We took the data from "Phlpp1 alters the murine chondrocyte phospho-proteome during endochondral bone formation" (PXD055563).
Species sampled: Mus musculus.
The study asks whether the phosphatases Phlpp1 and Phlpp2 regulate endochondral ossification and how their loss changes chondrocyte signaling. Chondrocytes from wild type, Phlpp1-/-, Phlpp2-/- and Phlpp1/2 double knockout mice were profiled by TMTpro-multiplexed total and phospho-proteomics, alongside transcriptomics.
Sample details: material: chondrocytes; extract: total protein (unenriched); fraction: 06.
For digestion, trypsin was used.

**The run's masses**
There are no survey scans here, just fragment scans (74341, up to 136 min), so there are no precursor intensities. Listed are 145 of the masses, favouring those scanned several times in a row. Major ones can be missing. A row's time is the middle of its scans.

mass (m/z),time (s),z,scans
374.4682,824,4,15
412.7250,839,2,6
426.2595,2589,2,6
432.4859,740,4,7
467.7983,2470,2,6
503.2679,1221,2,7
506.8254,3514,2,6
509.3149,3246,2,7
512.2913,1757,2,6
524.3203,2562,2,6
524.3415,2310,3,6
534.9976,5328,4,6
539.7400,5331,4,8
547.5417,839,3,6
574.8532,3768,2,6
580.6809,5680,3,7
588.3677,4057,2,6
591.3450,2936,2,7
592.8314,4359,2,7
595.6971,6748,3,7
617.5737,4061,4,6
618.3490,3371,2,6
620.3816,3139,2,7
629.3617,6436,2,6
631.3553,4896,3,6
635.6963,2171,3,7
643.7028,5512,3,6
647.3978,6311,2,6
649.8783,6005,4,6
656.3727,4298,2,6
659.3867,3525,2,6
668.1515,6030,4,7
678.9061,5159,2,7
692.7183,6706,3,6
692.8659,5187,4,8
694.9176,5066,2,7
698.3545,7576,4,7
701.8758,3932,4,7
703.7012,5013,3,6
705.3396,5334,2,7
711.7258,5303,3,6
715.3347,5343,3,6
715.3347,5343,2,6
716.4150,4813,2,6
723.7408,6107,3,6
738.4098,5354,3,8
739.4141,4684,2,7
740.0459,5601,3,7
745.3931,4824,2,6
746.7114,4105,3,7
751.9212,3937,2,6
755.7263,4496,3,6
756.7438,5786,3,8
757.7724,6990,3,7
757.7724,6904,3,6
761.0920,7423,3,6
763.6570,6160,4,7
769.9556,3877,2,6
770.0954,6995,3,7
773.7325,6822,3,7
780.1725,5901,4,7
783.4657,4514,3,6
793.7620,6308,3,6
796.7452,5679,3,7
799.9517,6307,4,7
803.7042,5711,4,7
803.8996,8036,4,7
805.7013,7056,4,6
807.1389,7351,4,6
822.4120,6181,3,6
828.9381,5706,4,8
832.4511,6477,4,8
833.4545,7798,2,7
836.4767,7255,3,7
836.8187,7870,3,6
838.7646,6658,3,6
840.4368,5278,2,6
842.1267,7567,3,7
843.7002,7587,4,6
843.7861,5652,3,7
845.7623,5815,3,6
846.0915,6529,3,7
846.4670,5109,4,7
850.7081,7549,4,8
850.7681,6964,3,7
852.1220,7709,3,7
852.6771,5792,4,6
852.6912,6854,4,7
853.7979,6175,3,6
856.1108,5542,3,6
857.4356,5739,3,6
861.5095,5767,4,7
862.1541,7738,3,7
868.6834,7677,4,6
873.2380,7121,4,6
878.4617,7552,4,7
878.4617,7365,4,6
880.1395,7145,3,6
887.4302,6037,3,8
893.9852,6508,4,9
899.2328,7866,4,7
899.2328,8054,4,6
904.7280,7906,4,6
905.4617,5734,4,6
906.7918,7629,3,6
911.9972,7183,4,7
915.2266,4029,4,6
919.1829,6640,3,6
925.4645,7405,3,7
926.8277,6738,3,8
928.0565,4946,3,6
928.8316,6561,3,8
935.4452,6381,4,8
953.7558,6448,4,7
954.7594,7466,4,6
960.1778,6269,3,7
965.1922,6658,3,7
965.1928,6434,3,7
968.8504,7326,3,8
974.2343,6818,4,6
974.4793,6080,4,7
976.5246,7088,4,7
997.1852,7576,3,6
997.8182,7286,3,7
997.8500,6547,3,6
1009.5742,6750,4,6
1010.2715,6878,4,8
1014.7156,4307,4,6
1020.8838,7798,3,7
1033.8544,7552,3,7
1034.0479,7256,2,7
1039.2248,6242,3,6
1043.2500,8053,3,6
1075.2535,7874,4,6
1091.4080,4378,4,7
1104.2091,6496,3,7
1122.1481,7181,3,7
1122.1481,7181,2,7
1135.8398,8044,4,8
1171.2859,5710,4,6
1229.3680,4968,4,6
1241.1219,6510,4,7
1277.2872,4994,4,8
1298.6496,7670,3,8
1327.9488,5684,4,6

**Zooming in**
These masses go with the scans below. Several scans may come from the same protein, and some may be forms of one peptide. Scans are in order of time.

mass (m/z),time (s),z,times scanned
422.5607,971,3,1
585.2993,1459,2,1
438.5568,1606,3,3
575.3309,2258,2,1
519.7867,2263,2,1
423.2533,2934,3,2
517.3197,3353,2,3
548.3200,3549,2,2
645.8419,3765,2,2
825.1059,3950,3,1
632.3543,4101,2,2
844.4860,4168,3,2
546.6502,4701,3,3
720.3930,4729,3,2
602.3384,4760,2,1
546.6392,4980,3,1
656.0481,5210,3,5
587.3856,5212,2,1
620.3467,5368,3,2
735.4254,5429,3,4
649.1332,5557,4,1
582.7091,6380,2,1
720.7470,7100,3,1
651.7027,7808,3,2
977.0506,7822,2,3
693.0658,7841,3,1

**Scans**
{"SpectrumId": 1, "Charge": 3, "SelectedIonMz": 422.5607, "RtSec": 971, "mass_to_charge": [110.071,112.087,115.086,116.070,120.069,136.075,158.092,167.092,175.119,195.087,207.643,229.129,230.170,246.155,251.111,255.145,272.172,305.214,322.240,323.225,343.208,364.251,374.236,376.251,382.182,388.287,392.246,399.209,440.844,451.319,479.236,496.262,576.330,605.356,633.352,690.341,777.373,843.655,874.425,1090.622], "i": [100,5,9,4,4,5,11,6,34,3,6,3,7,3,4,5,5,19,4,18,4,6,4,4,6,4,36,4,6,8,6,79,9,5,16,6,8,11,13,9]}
Fragment assignments:
175.119  y1 +R
246.155  y2 +A
399.209  y3 +H[Oxidation]
496.262  y4 +P
690.341  y6 +GH
777.373  y7 +S
874.425  y8 +P
392.246  b1 +[TMTpro]-S
576.330  b3 +PS
633.352  b4 +G
158.092  y1-NH3
229.129  y2-NH3
382.182  y3-NH3
479.236  y4-NH3
364.251  a1
605.356  a4
167.092  GH-CO internal
195.087  GH internal
251.111  PH[Oxidation] internal
110.071  imm(H)
112.087  imm(R-NH3)
305.214  cleaved tag
Leading candidate: [TMTpro]-SPSGHPH[Oxidation]AR
How sure: 0.75
Could also be: none

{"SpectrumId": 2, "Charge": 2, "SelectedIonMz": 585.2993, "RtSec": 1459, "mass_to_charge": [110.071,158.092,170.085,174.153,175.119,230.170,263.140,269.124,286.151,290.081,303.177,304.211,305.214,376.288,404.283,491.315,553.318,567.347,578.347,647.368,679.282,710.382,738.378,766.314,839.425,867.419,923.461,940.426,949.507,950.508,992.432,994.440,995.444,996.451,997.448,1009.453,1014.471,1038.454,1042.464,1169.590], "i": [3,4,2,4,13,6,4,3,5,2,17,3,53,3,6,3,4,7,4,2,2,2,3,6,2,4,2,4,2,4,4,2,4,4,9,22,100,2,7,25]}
Fragment assignments:
175.119  y1 +R
303.177  y2 +Q
679.282  y5 +SC[Carbamidomethyl]E
766.314  y6 +S
404.283  b1 +[TMTpro]-V
491.315  b2 +S
578.347  b3 +S
738.378  b4 +C[Carbamidomethyl]
867.419  b5 +E
158.092  y1-NH3
286.151  y2-NH3
376.288  a1
710.382  a4
839.425  a5
1169.590  parent
305.214  cleaved tag
Leading candidate: [TMTpro]-VSSC[Carbamidomethyl]EQR
How sure: 0.99
Could also be: none

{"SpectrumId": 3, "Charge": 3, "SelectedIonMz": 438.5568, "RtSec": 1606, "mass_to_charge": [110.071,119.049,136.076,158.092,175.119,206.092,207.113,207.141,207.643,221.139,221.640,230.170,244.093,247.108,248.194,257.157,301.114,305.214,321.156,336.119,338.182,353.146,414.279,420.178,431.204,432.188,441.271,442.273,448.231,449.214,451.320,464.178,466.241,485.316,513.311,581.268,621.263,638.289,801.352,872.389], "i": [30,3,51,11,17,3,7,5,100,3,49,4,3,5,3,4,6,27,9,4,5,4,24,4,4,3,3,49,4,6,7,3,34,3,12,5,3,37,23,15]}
Fragment assignments:
175.119  y1 +R
338.182  y2 +Y
466.241  y3 +Q
581.268  y4 +D
638.289  y5 +G
801.352  y6 +Y
872.389  y7 +A
442.273  b1 +[TMTpro]-H
221.640  b1^2
513.311  b2 +A
257.157  b2^2
158.092  y1-NH3
321.156  y2-NH3
448.231  y3-H2O
449.214  y3-NH3
621.263  y5-NH3
414.279  a1
485.316  a2
244.093  DQ internal
301.114  GDQ internal
336.119  YGD internal
464.178  YGDQ internal
110.071  imm(H)
136.076  imm(Y)
305.214  cleaved tag
Leading candidate: [TMTpro]-HAYGDQYR
How sure: 0.99
Could also be: none

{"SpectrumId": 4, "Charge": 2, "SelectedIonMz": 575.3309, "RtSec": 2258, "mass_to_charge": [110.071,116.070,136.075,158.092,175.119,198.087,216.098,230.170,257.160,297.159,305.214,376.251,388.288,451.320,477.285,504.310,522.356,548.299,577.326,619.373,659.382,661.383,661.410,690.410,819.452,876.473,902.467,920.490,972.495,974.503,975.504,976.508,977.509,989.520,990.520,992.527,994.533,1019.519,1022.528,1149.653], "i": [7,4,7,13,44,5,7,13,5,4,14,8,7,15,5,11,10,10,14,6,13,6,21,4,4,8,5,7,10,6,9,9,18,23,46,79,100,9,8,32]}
Fragment assignments:
175.119  y1 +R
659.382  y6
548.299  b3 +[TMTpro]-GEG
661.383  b4 +I
876.473  b6 +SQ
158.092  y1-NH3
257.160  y2-NH3
1149.653  parent
305.214  cleaved tag
Leading candidate: [TMTpro]-GEGISQVR
How sure: 0.90
Could also be: none

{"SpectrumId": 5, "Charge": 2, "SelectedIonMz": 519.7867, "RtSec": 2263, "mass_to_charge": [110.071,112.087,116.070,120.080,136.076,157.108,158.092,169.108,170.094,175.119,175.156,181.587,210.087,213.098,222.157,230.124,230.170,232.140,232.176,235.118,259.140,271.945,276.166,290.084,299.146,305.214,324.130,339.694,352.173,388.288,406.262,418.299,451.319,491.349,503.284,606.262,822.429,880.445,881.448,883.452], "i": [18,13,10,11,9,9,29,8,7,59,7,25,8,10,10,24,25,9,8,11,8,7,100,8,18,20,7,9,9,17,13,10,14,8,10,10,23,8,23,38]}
Fragment assignments: no ion series assigned
Leading candidate: not identified

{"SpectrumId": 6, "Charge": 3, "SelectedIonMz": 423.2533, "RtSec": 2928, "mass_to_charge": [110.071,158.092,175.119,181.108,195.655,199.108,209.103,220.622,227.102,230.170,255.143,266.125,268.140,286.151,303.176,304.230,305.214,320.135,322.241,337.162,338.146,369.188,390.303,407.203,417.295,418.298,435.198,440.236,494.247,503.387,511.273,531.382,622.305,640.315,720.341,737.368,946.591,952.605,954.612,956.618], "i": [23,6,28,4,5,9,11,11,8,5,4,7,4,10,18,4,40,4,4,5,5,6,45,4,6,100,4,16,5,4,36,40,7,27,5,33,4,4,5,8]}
Fragment assignments:
175.119  y1 +R
303.176  y2 +Q
440.236  y3 +H
220.622  y3^2
511.273  y4 +A
640.315  y5 +E
737.368  y6 +P
369.188  y6^2
418.298  b1 +[TMTpro]-I
531.382  b2 +L
158.092  y1-NH3
286.151  y2-NH3
494.247  y4-NH3
622.305  y5-H2O
720.341  y6-NH3
390.303  a1
503.387  a2
181.108  AH-CO internal
199.108  PE-CO internal
209.103  AH internal
227.102  PE internal
266.125  HQ internal
320.135  EAH-H2O internal
337.162  AHQ internal
338.146  EAH internal
435.198  PEAH internal
110.071  imm(H)
305.214  cleaved tag
Leading candidate: [TMTpro]-ILPEAHQR
How sure: 0.99
Could also be: none

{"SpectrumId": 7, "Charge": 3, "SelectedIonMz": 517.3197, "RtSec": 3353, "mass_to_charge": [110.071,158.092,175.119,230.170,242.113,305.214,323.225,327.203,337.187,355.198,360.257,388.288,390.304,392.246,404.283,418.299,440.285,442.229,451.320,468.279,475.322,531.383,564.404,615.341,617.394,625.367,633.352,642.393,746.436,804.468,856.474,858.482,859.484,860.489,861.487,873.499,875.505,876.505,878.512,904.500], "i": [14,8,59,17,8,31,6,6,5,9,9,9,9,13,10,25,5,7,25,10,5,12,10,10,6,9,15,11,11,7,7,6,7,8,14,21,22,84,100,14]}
Fragment assignments: no ion series assigned
Leading candidate: none found

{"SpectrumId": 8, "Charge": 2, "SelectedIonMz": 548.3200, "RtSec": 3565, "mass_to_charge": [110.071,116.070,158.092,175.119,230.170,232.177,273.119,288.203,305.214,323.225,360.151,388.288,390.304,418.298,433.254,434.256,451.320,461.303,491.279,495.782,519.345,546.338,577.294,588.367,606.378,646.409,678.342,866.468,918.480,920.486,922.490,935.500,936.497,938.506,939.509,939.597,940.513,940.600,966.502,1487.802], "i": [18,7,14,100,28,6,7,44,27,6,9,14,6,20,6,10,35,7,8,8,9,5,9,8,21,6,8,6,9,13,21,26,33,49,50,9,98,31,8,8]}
Fragment assignments:
175.119  y1 +R
577.294  y5
678.342  y6 +T
418.298  b1 +[TMTpro]-L
519.345  b2 +T
606.378  b3 +S
158.092  y1-NH3
273.119  y2-NH3
360.151  y3-NH3
588.367  b3-H2O
390.304  a1
305.214  cleaved tag
Leading candidate: [TMTpro]-LTSLSDR
How sure: 0.99
Could also be: none

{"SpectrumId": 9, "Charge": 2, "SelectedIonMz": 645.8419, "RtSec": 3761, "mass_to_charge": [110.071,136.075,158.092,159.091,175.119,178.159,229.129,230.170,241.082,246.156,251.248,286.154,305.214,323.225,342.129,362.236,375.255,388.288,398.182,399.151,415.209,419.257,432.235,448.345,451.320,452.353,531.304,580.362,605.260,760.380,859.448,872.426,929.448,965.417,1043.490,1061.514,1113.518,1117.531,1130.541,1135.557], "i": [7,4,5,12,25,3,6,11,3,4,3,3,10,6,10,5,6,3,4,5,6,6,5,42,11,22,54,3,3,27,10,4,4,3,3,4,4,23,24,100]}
Fragment assignments:
175.119  y1 +R
246.156  y2 +A
432.235  y3 +W
531.304  y4 +V
872.426  y7 +PED
929.448  y8 +G
362.236  b1 +[TMTpro]-G
419.257  b2 +G
760.380  b5 +PED
859.448  b6 +V
158.092  y1-NH3
229.129  y2-NH3
415.209  y3-NH3
342.129  PED internal
399.151  GPED internal
159.091  imm(W)
305.214  cleaved tag
Leading candidate: [TMTpro]-GGPEDVWAR
How sure: 0.99
Could also be: none

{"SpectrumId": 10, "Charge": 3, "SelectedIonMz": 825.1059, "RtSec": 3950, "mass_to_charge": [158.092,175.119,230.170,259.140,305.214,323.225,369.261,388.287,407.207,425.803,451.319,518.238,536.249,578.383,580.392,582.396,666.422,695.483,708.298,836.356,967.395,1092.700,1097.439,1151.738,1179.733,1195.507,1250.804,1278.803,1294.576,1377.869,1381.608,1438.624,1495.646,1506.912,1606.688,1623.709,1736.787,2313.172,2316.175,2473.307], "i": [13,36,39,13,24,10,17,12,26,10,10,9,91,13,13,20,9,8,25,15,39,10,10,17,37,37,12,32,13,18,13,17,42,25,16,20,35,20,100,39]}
Fragment assignments:
175.119  y1 +R
407.207  y3 +MT
536.249  y4 +E
708.298  y6 +GD
836.356  y7 +Q
967.395  y8 +M
1195.507  y10 +VE
1294.576  y11 +V
1381.608  y12 +S
1438.624  y13 +G
1495.646  y14 +G
1623.709  y15 +Q
1736.787  y16 +I
369.261  b1^2 +[TMTpro]-K[TMTpro]
425.803  b2^2 +I
1092.700  b5 +QGG
1179.733  b6 +S
1278.803  b7 +V
1377.869  b8 +V
1506.912  b9 +E
158.092  y1-NH3
259.140  y2-NH3
518.238  y4-H2O
1606.688  y15-NH3
1151.738  a6
1250.804  a7
2473.307  parent
305.214  cleaved tag
Leading candidate: [TMTpro]-K[TMTpro]IQGGSVVEMQGDEMTR
How sure: 0.99
Could also be: none

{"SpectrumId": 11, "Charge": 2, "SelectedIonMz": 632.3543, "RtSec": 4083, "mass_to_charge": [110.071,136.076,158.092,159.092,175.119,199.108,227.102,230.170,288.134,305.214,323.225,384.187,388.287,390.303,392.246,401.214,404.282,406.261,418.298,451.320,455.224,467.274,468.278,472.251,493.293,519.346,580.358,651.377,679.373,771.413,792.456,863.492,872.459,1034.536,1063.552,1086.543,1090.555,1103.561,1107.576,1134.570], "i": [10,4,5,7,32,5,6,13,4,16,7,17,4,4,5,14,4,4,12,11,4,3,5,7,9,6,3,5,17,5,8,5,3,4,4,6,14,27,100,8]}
Fragment assignments:
175.119  y1 +R
401.214  y3 +PE
472.251  y4 +A
771.413  y6 +WL
872.459  y7 +T
392.246  b1 +[TMTpro]-S
493.293  b2 +T
679.373  b3 +W
792.456  b4 +L
863.492  b5 +A
158.092  y1-NH3
384.187  y3-NH3
455.224  y4-NH3
651.377  a3
159.092  imm(W)
305.214  cleaved tag
Leading candidate: [TMTpro]-STWLAPER
How sure: 0.99
Could also be: none

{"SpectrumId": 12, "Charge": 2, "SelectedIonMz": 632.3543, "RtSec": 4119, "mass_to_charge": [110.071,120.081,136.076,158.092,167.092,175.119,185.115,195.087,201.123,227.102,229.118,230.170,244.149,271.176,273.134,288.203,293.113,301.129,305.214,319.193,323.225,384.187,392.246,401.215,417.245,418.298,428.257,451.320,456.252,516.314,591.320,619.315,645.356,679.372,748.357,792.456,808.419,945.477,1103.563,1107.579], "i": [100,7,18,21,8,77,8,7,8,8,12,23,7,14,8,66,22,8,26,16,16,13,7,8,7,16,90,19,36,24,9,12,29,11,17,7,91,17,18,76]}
The same precursor as scan 11. Shared peaks include scan 11's b1, b3, b4, y1 and y3.
Fragment assignments:
175.119  y1 +R
401.215  y3 +PE
392.246  b1 +[TMTpro]-S
679.372  b3 +TW
792.456  b4 +L
158.092  y1-NH3
384.187  y3-NH3
305.214  cleaved tag
Leading candidate: [TMTpro]-STWLAPER
How sure: 0.90
Could also be: none

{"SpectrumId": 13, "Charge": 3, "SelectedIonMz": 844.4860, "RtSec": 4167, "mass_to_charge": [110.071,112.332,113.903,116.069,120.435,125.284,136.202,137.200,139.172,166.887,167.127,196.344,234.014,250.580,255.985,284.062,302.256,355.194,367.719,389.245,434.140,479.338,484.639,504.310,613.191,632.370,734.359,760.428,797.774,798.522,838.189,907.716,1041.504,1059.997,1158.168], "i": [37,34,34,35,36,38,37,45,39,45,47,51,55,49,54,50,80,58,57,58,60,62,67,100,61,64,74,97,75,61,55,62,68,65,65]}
Fragment assignments: no ion series assigned
Leading candidate: unassigned

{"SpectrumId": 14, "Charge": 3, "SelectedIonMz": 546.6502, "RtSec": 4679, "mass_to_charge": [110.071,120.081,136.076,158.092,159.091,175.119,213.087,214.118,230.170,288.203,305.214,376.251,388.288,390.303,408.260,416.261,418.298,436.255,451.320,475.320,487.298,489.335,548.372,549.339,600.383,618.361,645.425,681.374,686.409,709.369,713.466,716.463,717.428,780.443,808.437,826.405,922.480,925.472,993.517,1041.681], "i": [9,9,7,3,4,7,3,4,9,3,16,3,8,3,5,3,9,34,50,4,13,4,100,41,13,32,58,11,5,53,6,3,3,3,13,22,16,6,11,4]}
Fragment assignments:
451.320  y1 +K[TMTpro]
548.372  y2 +P
645.425  y3 +P
716.463  y4 +A
436.255  b1 +[TMTpro]-M
549.339  b2 +L
709.369  b3 +C[Carbamidomethyl]
808.437  b4 +V
922.480  b5 +N
993.517  b6 +A
408.260  a1
681.374  a3
780.443  a4
214.118  VN internal
305.214  cleaved tag
Leading candidate: [TMTpro]-MLC[Carbamidomethyl]VNAPPK[TMTpro]
How sure: 0.99
Could also be: none

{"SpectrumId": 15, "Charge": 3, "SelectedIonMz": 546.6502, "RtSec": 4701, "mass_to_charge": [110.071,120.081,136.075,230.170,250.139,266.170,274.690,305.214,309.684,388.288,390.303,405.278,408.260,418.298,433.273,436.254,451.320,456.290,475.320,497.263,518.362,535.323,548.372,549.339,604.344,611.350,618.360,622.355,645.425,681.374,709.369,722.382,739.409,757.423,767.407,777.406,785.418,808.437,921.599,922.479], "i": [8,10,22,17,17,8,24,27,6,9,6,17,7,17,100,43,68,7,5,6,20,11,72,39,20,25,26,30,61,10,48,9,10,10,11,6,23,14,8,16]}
Same precursor as scan 14 and at about the same time. Shared peaks include that scan's b1, b2, b3, b4, b5, y1, y2 and y3.
Fragment assignments:
451.320  y1 +K[TMTpro]
548.372  y2 +P
274.690  y2^2
645.425  y3 +P
436.254  b1 +[TMTpro]-M
549.339  b2 +L
709.369  b3 +C[Carbamidomethyl]
808.437  b4 +V
922.479  b5 +N
408.260  a1
681.374  a3
305.214  cleaved tag
Leading candidate: [TMTpro]-MLC[Carbamidomethyl]VNAPPK[TMTpro]
How sure: 0.99
Could also be: none

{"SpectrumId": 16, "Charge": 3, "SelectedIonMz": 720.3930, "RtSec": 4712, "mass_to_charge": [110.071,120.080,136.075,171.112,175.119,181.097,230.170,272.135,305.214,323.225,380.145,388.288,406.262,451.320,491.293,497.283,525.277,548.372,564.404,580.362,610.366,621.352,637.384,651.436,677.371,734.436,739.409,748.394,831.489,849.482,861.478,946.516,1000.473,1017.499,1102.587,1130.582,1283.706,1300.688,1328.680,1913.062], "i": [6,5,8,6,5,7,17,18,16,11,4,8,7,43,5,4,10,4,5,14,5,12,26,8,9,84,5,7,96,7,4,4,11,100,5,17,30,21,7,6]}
Fragment assignments:
451.320  y1 +K[TMTpro]
580.362  y2 +E
637.384  y3 +G
734.436  y4 +P
831.489  y5 +P
272.135  b2 +RD
525.277  b5 +PGV
739.409  b7 +IT
1017.499  b9 +YD
1130.582  b10 +L
1328.680  b12 +PT
1000.473  b9-NH3
497.283  a5
1102.587  a10
1300.688  a12
380.145  TYD internal
136.075  imm(Y)
305.214  cleaved tag
Leading candidate: RDPGVITYDLPTPPGEK[TMTpro]
How sure: 0.99
Could also be: none

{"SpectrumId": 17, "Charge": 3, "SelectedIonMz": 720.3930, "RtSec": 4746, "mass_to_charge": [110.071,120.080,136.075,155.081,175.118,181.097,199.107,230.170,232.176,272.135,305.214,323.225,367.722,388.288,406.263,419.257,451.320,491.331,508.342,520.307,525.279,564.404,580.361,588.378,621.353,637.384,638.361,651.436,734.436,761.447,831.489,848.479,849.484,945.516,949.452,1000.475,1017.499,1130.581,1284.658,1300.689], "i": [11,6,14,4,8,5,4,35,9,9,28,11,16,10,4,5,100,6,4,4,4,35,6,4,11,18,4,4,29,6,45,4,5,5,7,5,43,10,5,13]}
The same precursor as scan 16. Shared peaks include scan 16's b5, b9, b10, y1, y2, y3, y4 and y5.
Fragment assignments:
451.320  y1 +K[TMTpro]
580.361  y2 +E
637.384  y3 +G
734.436  y4 +P
367.722  y4^2
831.489  y5 +P
272.135  b2 +RD
525.279  b5 +PGV
638.361  b6 +I
1017.499  b9 +TYD
1130.581  b10 +L
1000.475  b9-NH3
155.081  PG internal
181.097  PT-H2O internal
199.107  PT internal
136.075  imm(Y)
305.214  cleaved tag
Leading candidate: RDPGVITYDLPTPPGEK[TMTpro]
How sure: 0.99
Could also be: none

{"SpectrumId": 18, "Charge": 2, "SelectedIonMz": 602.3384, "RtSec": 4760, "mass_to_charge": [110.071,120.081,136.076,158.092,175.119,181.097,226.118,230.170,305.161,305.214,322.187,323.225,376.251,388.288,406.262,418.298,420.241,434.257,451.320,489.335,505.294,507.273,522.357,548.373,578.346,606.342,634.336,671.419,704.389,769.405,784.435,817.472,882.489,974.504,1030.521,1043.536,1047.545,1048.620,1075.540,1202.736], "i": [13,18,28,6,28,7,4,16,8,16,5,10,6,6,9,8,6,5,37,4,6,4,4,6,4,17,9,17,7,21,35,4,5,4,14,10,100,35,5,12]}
Fragment assignments:
175.119  y1 +R
322.187  y2 +F
784.435  y6
420.241  b1 +[TMTpro]-D
507.273  b2 +S
606.342  b3 +V
769.405  b4 +Y
882.489  b5 +I
158.092  y1-NH3
305.161  y2-NH3
578.346  a3
120.081  imm(F)
136.076  imm(Y)
305.214  cleaved tag
Leading candidate: [TMTpro]-DSVYIFR
How sure: 0.99
Could also be: none

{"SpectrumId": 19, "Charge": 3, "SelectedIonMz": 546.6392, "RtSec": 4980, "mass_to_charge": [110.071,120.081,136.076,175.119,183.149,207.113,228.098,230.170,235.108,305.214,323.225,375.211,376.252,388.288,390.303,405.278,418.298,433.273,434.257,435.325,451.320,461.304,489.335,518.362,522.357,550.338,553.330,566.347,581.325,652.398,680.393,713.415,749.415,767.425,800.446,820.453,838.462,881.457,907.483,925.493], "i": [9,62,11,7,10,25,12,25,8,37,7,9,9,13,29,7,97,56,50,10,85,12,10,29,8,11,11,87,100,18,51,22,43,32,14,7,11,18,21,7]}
Fragment assignments:
451.320  y1 +K[TMTpro]
566.347  y2 +D
713.415  y3 +F
800.446  y4 +S
434.257  b1 +[TMTpro]-E
581.325  b2 +F
680.393  b3 +V
767.425  b4 +S
838.462  b5 +A
925.493  b6 +S
749.415  b4-H2O
820.453  b5-H2O
907.483  b6-H2O
553.330  a2
652.398  a3
207.113  SF-CO internal
235.108  SF internal
120.081  imm(F)
305.214  cleaved tag
Leading candidate: [TMTpro]-EFVSASFDK[TMTpro]
How sure: 0.99
Could also be: none

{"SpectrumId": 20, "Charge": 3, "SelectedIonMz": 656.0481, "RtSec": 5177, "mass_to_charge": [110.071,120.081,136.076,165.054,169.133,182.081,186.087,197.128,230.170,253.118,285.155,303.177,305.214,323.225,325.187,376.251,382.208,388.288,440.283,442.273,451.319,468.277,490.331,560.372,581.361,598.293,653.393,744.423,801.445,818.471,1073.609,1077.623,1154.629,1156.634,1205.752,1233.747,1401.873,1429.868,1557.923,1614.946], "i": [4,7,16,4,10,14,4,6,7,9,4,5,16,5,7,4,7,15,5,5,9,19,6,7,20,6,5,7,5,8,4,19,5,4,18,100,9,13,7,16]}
Fragment assignments:
182.081  y1 +Y
253.118  y2 +A
468.277  b1 +[TMTpro]-Y
581.361  b2 +I
744.423  b3 +Y
801.445  b4 +G
1233.747  b5 +K[TMTpro]
1429.868  b7 +PV
1557.923  b8 +Q
1614.946  b9 +G
440.283  a1
1205.752  a5
1401.873  a7
169.133  PV-CO internal
186.087  QG internal
197.128  PV internal
285.155  VQG internal
325.187  PVQ internal
382.208  PVQG internal
490.331  GK[TMTpro] internal
653.393  YGK[TMTpro] internal
136.076  imm(Y)
305.214  cleaved tag
Leading candidate: [TMTpro]-YIYGK[TMTpro]PVQGVAY
How sure: 0.99
Could also be: none

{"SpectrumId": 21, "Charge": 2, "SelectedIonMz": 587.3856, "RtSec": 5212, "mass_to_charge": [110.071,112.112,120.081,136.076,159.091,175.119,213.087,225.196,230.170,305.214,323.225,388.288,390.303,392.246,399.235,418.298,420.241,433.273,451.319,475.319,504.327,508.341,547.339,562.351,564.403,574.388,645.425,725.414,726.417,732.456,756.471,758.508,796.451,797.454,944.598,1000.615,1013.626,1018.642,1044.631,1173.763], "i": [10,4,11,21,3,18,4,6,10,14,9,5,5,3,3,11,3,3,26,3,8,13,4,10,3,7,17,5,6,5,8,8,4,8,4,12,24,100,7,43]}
Fragment assignments:
175.119  y1 +R
756.471  y7
418.298  b1 +[TMTpro]-I
475.319  b2 +G
574.388  b3 +V
645.425  b4 +A
758.508  b5 +I
399.235  y3-NH3
390.303  a1
1173.763  parent
305.214  cleaved tag
Leading candidate: [TMTpro]-IGVAILQR
How sure: 0.99
Could also be: none

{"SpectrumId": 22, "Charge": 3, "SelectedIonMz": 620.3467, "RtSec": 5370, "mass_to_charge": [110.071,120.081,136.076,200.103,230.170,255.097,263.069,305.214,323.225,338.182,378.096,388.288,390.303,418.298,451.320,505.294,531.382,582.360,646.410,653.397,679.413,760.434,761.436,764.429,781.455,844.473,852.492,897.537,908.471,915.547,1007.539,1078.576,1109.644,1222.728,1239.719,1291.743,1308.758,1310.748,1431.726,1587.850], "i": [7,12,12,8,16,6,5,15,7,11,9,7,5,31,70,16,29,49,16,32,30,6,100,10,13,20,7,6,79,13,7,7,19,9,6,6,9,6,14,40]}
Fragment assignments:
451.320  y1 +K[TMTpro]
582.360  y2 +M
653.397  y3 +A
781.455  y4 +Q
852.492  y5 +A
418.298  b1 +[TMTpro]-L
531.382  b2 +I
646.410  b3 +D
761.436  b4 +D
908.471  b5 +M[Oxidation]
1007.539  b6 +V
1078.576  b7 +A
764.429  y4-NH3
844.473  b5-CH4SO
390.303  a1
200.103  AQ internal
263.069  DM[Oxidation] internal
378.096  DDM[Oxidation] internal
305.214  cleaved tag
Leading candidate: [TMTpro]-LIDDM[Oxidation]VAQAMK[TMTpro]
How sure: 0.99
Could also be: none

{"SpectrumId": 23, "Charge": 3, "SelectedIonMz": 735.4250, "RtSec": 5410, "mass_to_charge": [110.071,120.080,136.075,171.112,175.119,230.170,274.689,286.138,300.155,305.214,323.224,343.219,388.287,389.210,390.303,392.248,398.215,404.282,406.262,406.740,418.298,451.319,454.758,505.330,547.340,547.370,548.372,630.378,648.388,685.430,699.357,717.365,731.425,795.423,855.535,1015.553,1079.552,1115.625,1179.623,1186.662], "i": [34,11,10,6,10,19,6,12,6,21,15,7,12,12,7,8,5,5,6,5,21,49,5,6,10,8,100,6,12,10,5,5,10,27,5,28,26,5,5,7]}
Fragment assignments:
451.319  y1 +K[TMTpro]
548.372  y2 +P
274.689  y2^2
685.430  y3 +H
343.219  y3^2
855.535  y5 +AV
418.298  b1 +[TMTpro]-I
547.340  b2 +E
648.388  b3 +T
795.423  b4 +M[Oxidation]
1179.623  b8
630.378  b3-H2O
731.425  b4-CH4SO
1115.625  b8-CH4SO
1186.662  b9-CH4SO
390.303  a1
171.112  LG internal
286.138  LGD internal
110.071  imm(H)
305.214  cleaved tag
Leading candidate: [TMTpro]-IETM[Oxidation]LGDVAVAVHPK[TMTpro]
How sure: 0.99
Could also be: none

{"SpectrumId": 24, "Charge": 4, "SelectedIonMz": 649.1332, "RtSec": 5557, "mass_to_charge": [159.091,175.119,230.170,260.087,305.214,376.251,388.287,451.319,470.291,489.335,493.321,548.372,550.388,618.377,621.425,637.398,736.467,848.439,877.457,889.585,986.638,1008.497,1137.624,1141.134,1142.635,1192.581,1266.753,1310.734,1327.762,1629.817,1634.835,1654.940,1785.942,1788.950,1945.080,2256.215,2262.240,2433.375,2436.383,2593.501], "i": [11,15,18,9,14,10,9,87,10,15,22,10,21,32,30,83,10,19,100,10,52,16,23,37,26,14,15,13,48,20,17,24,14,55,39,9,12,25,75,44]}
Fragment assignments:
175.119  y1 +R
848.439  y6
1327.762  y10
1654.940  y13 +VVE
470.291  b3^2 +[TMTpro]-SK[TMTpro]D
1266.753  b6 +VVE
1310.734  y10-NH3
2593.501  parent
159.091  imm(W)
305.214  cleaved tag
Leading candidate: [TMTpro]-SK[TMTpro]DVVEPLLRPQWYVR
How sure: 0.90
Could also be: none
Another precursor seems to contribute: [TMTpro]-ALESGDMTTVWK[TMTpro], charge 3, m/z 649.36; its peaks: y1 451.319, b2 489.335, b3 618.377, y2 637.398, y3 736.467, b6 877.457, b7 1008.497

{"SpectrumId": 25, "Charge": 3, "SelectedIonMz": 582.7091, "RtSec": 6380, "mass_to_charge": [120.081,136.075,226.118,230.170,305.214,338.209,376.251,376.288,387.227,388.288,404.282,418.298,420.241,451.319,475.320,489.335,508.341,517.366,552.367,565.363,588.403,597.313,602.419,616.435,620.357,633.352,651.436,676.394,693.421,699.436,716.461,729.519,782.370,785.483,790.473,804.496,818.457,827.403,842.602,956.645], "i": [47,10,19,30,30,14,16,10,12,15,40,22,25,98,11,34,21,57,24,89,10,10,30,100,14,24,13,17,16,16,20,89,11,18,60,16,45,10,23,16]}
Fragment assignments:
451.319  y1 +K[TMTpro]
508.341  y2 +G
565.363  y3 +G
693.421  y4 +Q
790.473  y5 +P
404.282  b1 +[TMTpro]-V
517.366  b2 +L
616.435  b3 +V
729.519  b4 +L
842.602  b5 +L
956.645  b6 +N
676.394  y4-NH3
387.227  y5-NH3^2
376.288  a1
226.118  PQ internal
305.214  cleaved tag
Leading candidate: [TMTpro]-VLVLLNPQGGK[TMTpro]
How sure: 0.99
Could also be: none

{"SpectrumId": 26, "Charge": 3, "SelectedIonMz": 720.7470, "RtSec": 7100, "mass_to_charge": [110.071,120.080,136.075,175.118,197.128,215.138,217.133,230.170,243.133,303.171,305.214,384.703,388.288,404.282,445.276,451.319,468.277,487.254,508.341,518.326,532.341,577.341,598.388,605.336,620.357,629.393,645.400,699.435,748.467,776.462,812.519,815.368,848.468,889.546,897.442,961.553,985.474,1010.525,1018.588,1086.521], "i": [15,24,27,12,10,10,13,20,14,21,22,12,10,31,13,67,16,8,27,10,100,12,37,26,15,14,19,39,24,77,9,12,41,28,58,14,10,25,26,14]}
Fragment assignments:
451.319  y1 +K[TMTpro]
598.388  y2 +F
699.435  y3 +T
812.519  y4 +I
404.282  b1 +[TMTpro]-V
532.341  b2 +Q
629.393  b3 +P
776.462  b4 +F
889.546  b5 +L
1018.588  b6 +E
748.467  a4
197.128  IT-H2O internal
215.138  IT internal
243.133  LE internal
487.254  PFLE internal
120.080  imm(F)
305.214  cleaved tag
Leading candidate: [TMTpro]-VQPFLEEAEITFK[TMTpro] with an M+1 precursor
How sure: 0.99
Could also be: none

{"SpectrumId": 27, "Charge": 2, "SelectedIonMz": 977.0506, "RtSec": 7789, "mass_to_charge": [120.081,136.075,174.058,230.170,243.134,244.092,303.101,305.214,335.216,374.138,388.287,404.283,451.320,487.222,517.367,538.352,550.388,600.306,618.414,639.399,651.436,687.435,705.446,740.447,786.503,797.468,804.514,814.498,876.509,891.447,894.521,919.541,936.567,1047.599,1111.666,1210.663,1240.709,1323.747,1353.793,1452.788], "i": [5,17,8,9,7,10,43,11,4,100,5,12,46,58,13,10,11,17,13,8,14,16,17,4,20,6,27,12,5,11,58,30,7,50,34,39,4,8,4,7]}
Fragment assignments:
451.320  y1 +K[TMTpro]
550.388  y2 +V
651.436  y3 +T
814.498  y4 +Y
1111.666  y7 +PSL
1240.709  y8 +E
1353.793  y9 +L
174.058  b1 +[Acetyl]-M
303.101  b2 +E
374.138  b3 +A
487.222  b4 +L
600.306  b5 +I
797.468  y4-NH3
243.134  LE internal
136.075  imm(Y)
305.214  cleaved tag
Leading candidate: [Acetyl]-MEALILEPSLYTVK[TMTpro]
How sure: 0.99
Could also be: none
Another precursor seems to contribute: [TMTpro]-VLTSVDQYLELVGNSLPGTTSK[TMTpro], charge 3, m/z 977.22; its peaks: b2 517.367, y2 538.352, b3 618.414, y3 639.399, b4 705.446, y4 740.447, b5 804.514, y6 894.521, b6 919.541, b7 1047.599, b8 1210.663, b9 1323.747, b10 1452.788

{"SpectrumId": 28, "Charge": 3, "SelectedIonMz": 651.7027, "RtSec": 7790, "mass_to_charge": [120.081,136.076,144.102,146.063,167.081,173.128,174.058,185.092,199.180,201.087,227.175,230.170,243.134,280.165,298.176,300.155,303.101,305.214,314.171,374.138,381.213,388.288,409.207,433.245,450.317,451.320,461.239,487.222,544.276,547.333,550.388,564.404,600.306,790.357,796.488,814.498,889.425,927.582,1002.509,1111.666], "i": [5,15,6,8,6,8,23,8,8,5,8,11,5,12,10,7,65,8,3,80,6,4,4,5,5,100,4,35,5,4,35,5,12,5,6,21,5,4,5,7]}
The same neutral mass as scan 27, in a different charge state and at about the same time. Recurring here: that scan's b2, b3, b4, b5, y1, y2, y4 and y7.
Fragment assignments:
451.320  y1 +K[TMTpro]
550.388  y2 +V
814.498  y4 +YT
927.582  y5 +L
1111.666  y7 +PS
174.058  b1 +[Acetyl]-M
303.101  b2 +E
374.138  b3 +A
487.222  b4 +L
600.306  b5 +I
796.488  y4-H2O
547.333  y7-H2O^2
146.063  a1
167.081  PS-H2O internal
185.092  PS internal
199.180  LI-CO internal
201.087  EA internal
227.175  LI internal
243.134  LE internal
280.165  PSL-H2O internal
298.176  PSL internal
314.171  EAL internal
461.239  PSLY internal
136.076  imm(Y)
305.214  cleaved tag
Leading candidate: [Acetyl]-MEALILEPSLYTVK[TMTpro]
How sure: 0.99
Could also be: none

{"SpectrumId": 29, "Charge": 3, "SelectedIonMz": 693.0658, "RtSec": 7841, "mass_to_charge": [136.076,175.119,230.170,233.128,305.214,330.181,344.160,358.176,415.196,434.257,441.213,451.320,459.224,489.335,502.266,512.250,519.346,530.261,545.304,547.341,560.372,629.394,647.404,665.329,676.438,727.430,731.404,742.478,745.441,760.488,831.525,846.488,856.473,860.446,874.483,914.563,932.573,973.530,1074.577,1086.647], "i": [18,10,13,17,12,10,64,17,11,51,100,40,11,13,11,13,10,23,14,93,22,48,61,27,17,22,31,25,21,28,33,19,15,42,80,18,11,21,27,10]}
Fragment assignments:
175.119  y1 +R
545.304  y4 +IQE
731.404  y6 +SV
860.446  y7 +E
973.530  y8 +L
1074.577  y9 +T
489.335  b2 +[TMTpro]-AL
560.372  b3 +A
647.404  b4 +S
760.488  b5 +L
831.525  b6 +A
932.573  b7 +T
415.196  y3-NH3
629.394  b4-H2O
742.478  b5-H2O
914.563  b7-H2O
1086.647  b9-H2O
305.214  cleaved tag
Leading candidate: [TMTpro]-ALASLATATLESVIQER
How sure: 0.99
Could also be: none

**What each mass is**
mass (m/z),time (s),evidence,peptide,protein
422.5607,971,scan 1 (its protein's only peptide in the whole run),[TMTpro]-SPSGHPH[Oxidation]AR (uncertain),"Palld, if the peptide is right (rests on one peptide)"
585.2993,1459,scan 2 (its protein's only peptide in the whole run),[TMTpro]-VSSC[Carbamidomethyl]EQR,Palld (rests on one peptide)
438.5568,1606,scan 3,[TMTpro]-HAYGDQYR,Idh1
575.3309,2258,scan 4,[TMTpro]-GEGISQVR,Ccdc59
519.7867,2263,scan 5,unknown,-
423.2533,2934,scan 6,[TMTpro]-ILPEAHQR,Vars1
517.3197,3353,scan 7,unknown,-
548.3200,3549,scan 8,[TMTpro]-LTSLSDR,C4a (or a close relative)
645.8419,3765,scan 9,[TMTpro]-GGPEDVWAR,B3galt6
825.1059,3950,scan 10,[TMTpro]-K[TMTpro]IQGGSVVEMQGDEMTR,Idh1
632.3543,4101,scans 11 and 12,[TMTpro]-STWLAPER,B3galt6
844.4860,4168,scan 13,unknown,-
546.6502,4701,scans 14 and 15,[TMTpro]-MLC[Carbamidomethyl]VNAPPK[TMTpro],Fam98a
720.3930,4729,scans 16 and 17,RDPGVITYDLPTPPGEK[TMTpro],Vars1
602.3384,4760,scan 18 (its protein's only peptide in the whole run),[TMTpro]-DSVYIFR,Gtf3c5 (rests on one peptide)
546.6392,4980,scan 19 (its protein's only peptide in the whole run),[TMTpro]-EFVSASFDK[TMTpro],Dcaf13 (rests on one peptide)
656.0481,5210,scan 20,[TMTpro]-YIYGK[TMTpro]PVQGVAY,C4a (or a close relative)
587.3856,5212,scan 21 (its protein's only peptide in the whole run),[TMTpro]-IGVAILQR,Utp25 (rests on one peptide)
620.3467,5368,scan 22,[TMTpro]-LIDDM[Oxidation]VAQAMK[TMTpro],Idh1
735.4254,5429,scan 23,[TMTpro]-IETM[Oxidation]LGDVAVAVHPK[TMTpro],Vars1
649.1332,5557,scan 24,[TMTpro]-SK[TMTpro]DVVEPLLRPQWYVR,Vars1
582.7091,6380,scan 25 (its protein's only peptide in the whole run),[TMTpro]-VLVLLNPQGGK[TMTpro],Sphk1 (rests on one peptide)
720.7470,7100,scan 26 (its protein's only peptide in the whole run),[TMTpro]-VQPFLEEAEITFK[TMTpro] with an M+1 precursor,Sphk1 (rests on one peptide)
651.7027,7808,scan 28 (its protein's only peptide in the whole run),[Acetyl]-MEALILEPSLYTVK[TMTpro],Copz1 (rests on one peptide)
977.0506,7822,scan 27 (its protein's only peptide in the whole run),[Acetyl]-MEALILEPSLYTVK[TMTpro],Copz1 (rests on one peptide)
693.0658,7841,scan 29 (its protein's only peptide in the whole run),[TMTpro]-ALASLATATLESVIQER,Polr3c (rests on one peptide)

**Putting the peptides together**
- Scans 3, 10 and 22: 3 peptides of Isocitrate dehydrogenase [NADP] cytoplasmic (Idh1, O88844). These scans cover residues 4-20, 133-140 and 250-260 of its 414 residues.
- Scans 6, 16, 17, 23 and 24: 4 peptides of Valine--tRNA ligase (Vars1, Q9Z1Q9). These scans cover residues 272-288, 537-551, 665-680 and 699-706 of its 1263 residues.
- Scans 8 and 20: 2 peptides of Complement C4-A (C4a, A0AAQ4VMX2). These scans cover residues 268-279 and 1494-1500 of its 1734 residues. Each could also come from a close relative.
- Scans 9, 11 and 12: 2 peptides of Beta-1,3-galactosyltransferase 6 (B3galt6, Q91Z92). These scans cover residues 72-79 and 81-89 of its 325 residues.
- Scans 25 and 26: 2 peptides of Sphingosine kinase 1 (Sphk1, Q8CI15). These scans cover residues 17-27 and 38-50 of its 382 residues.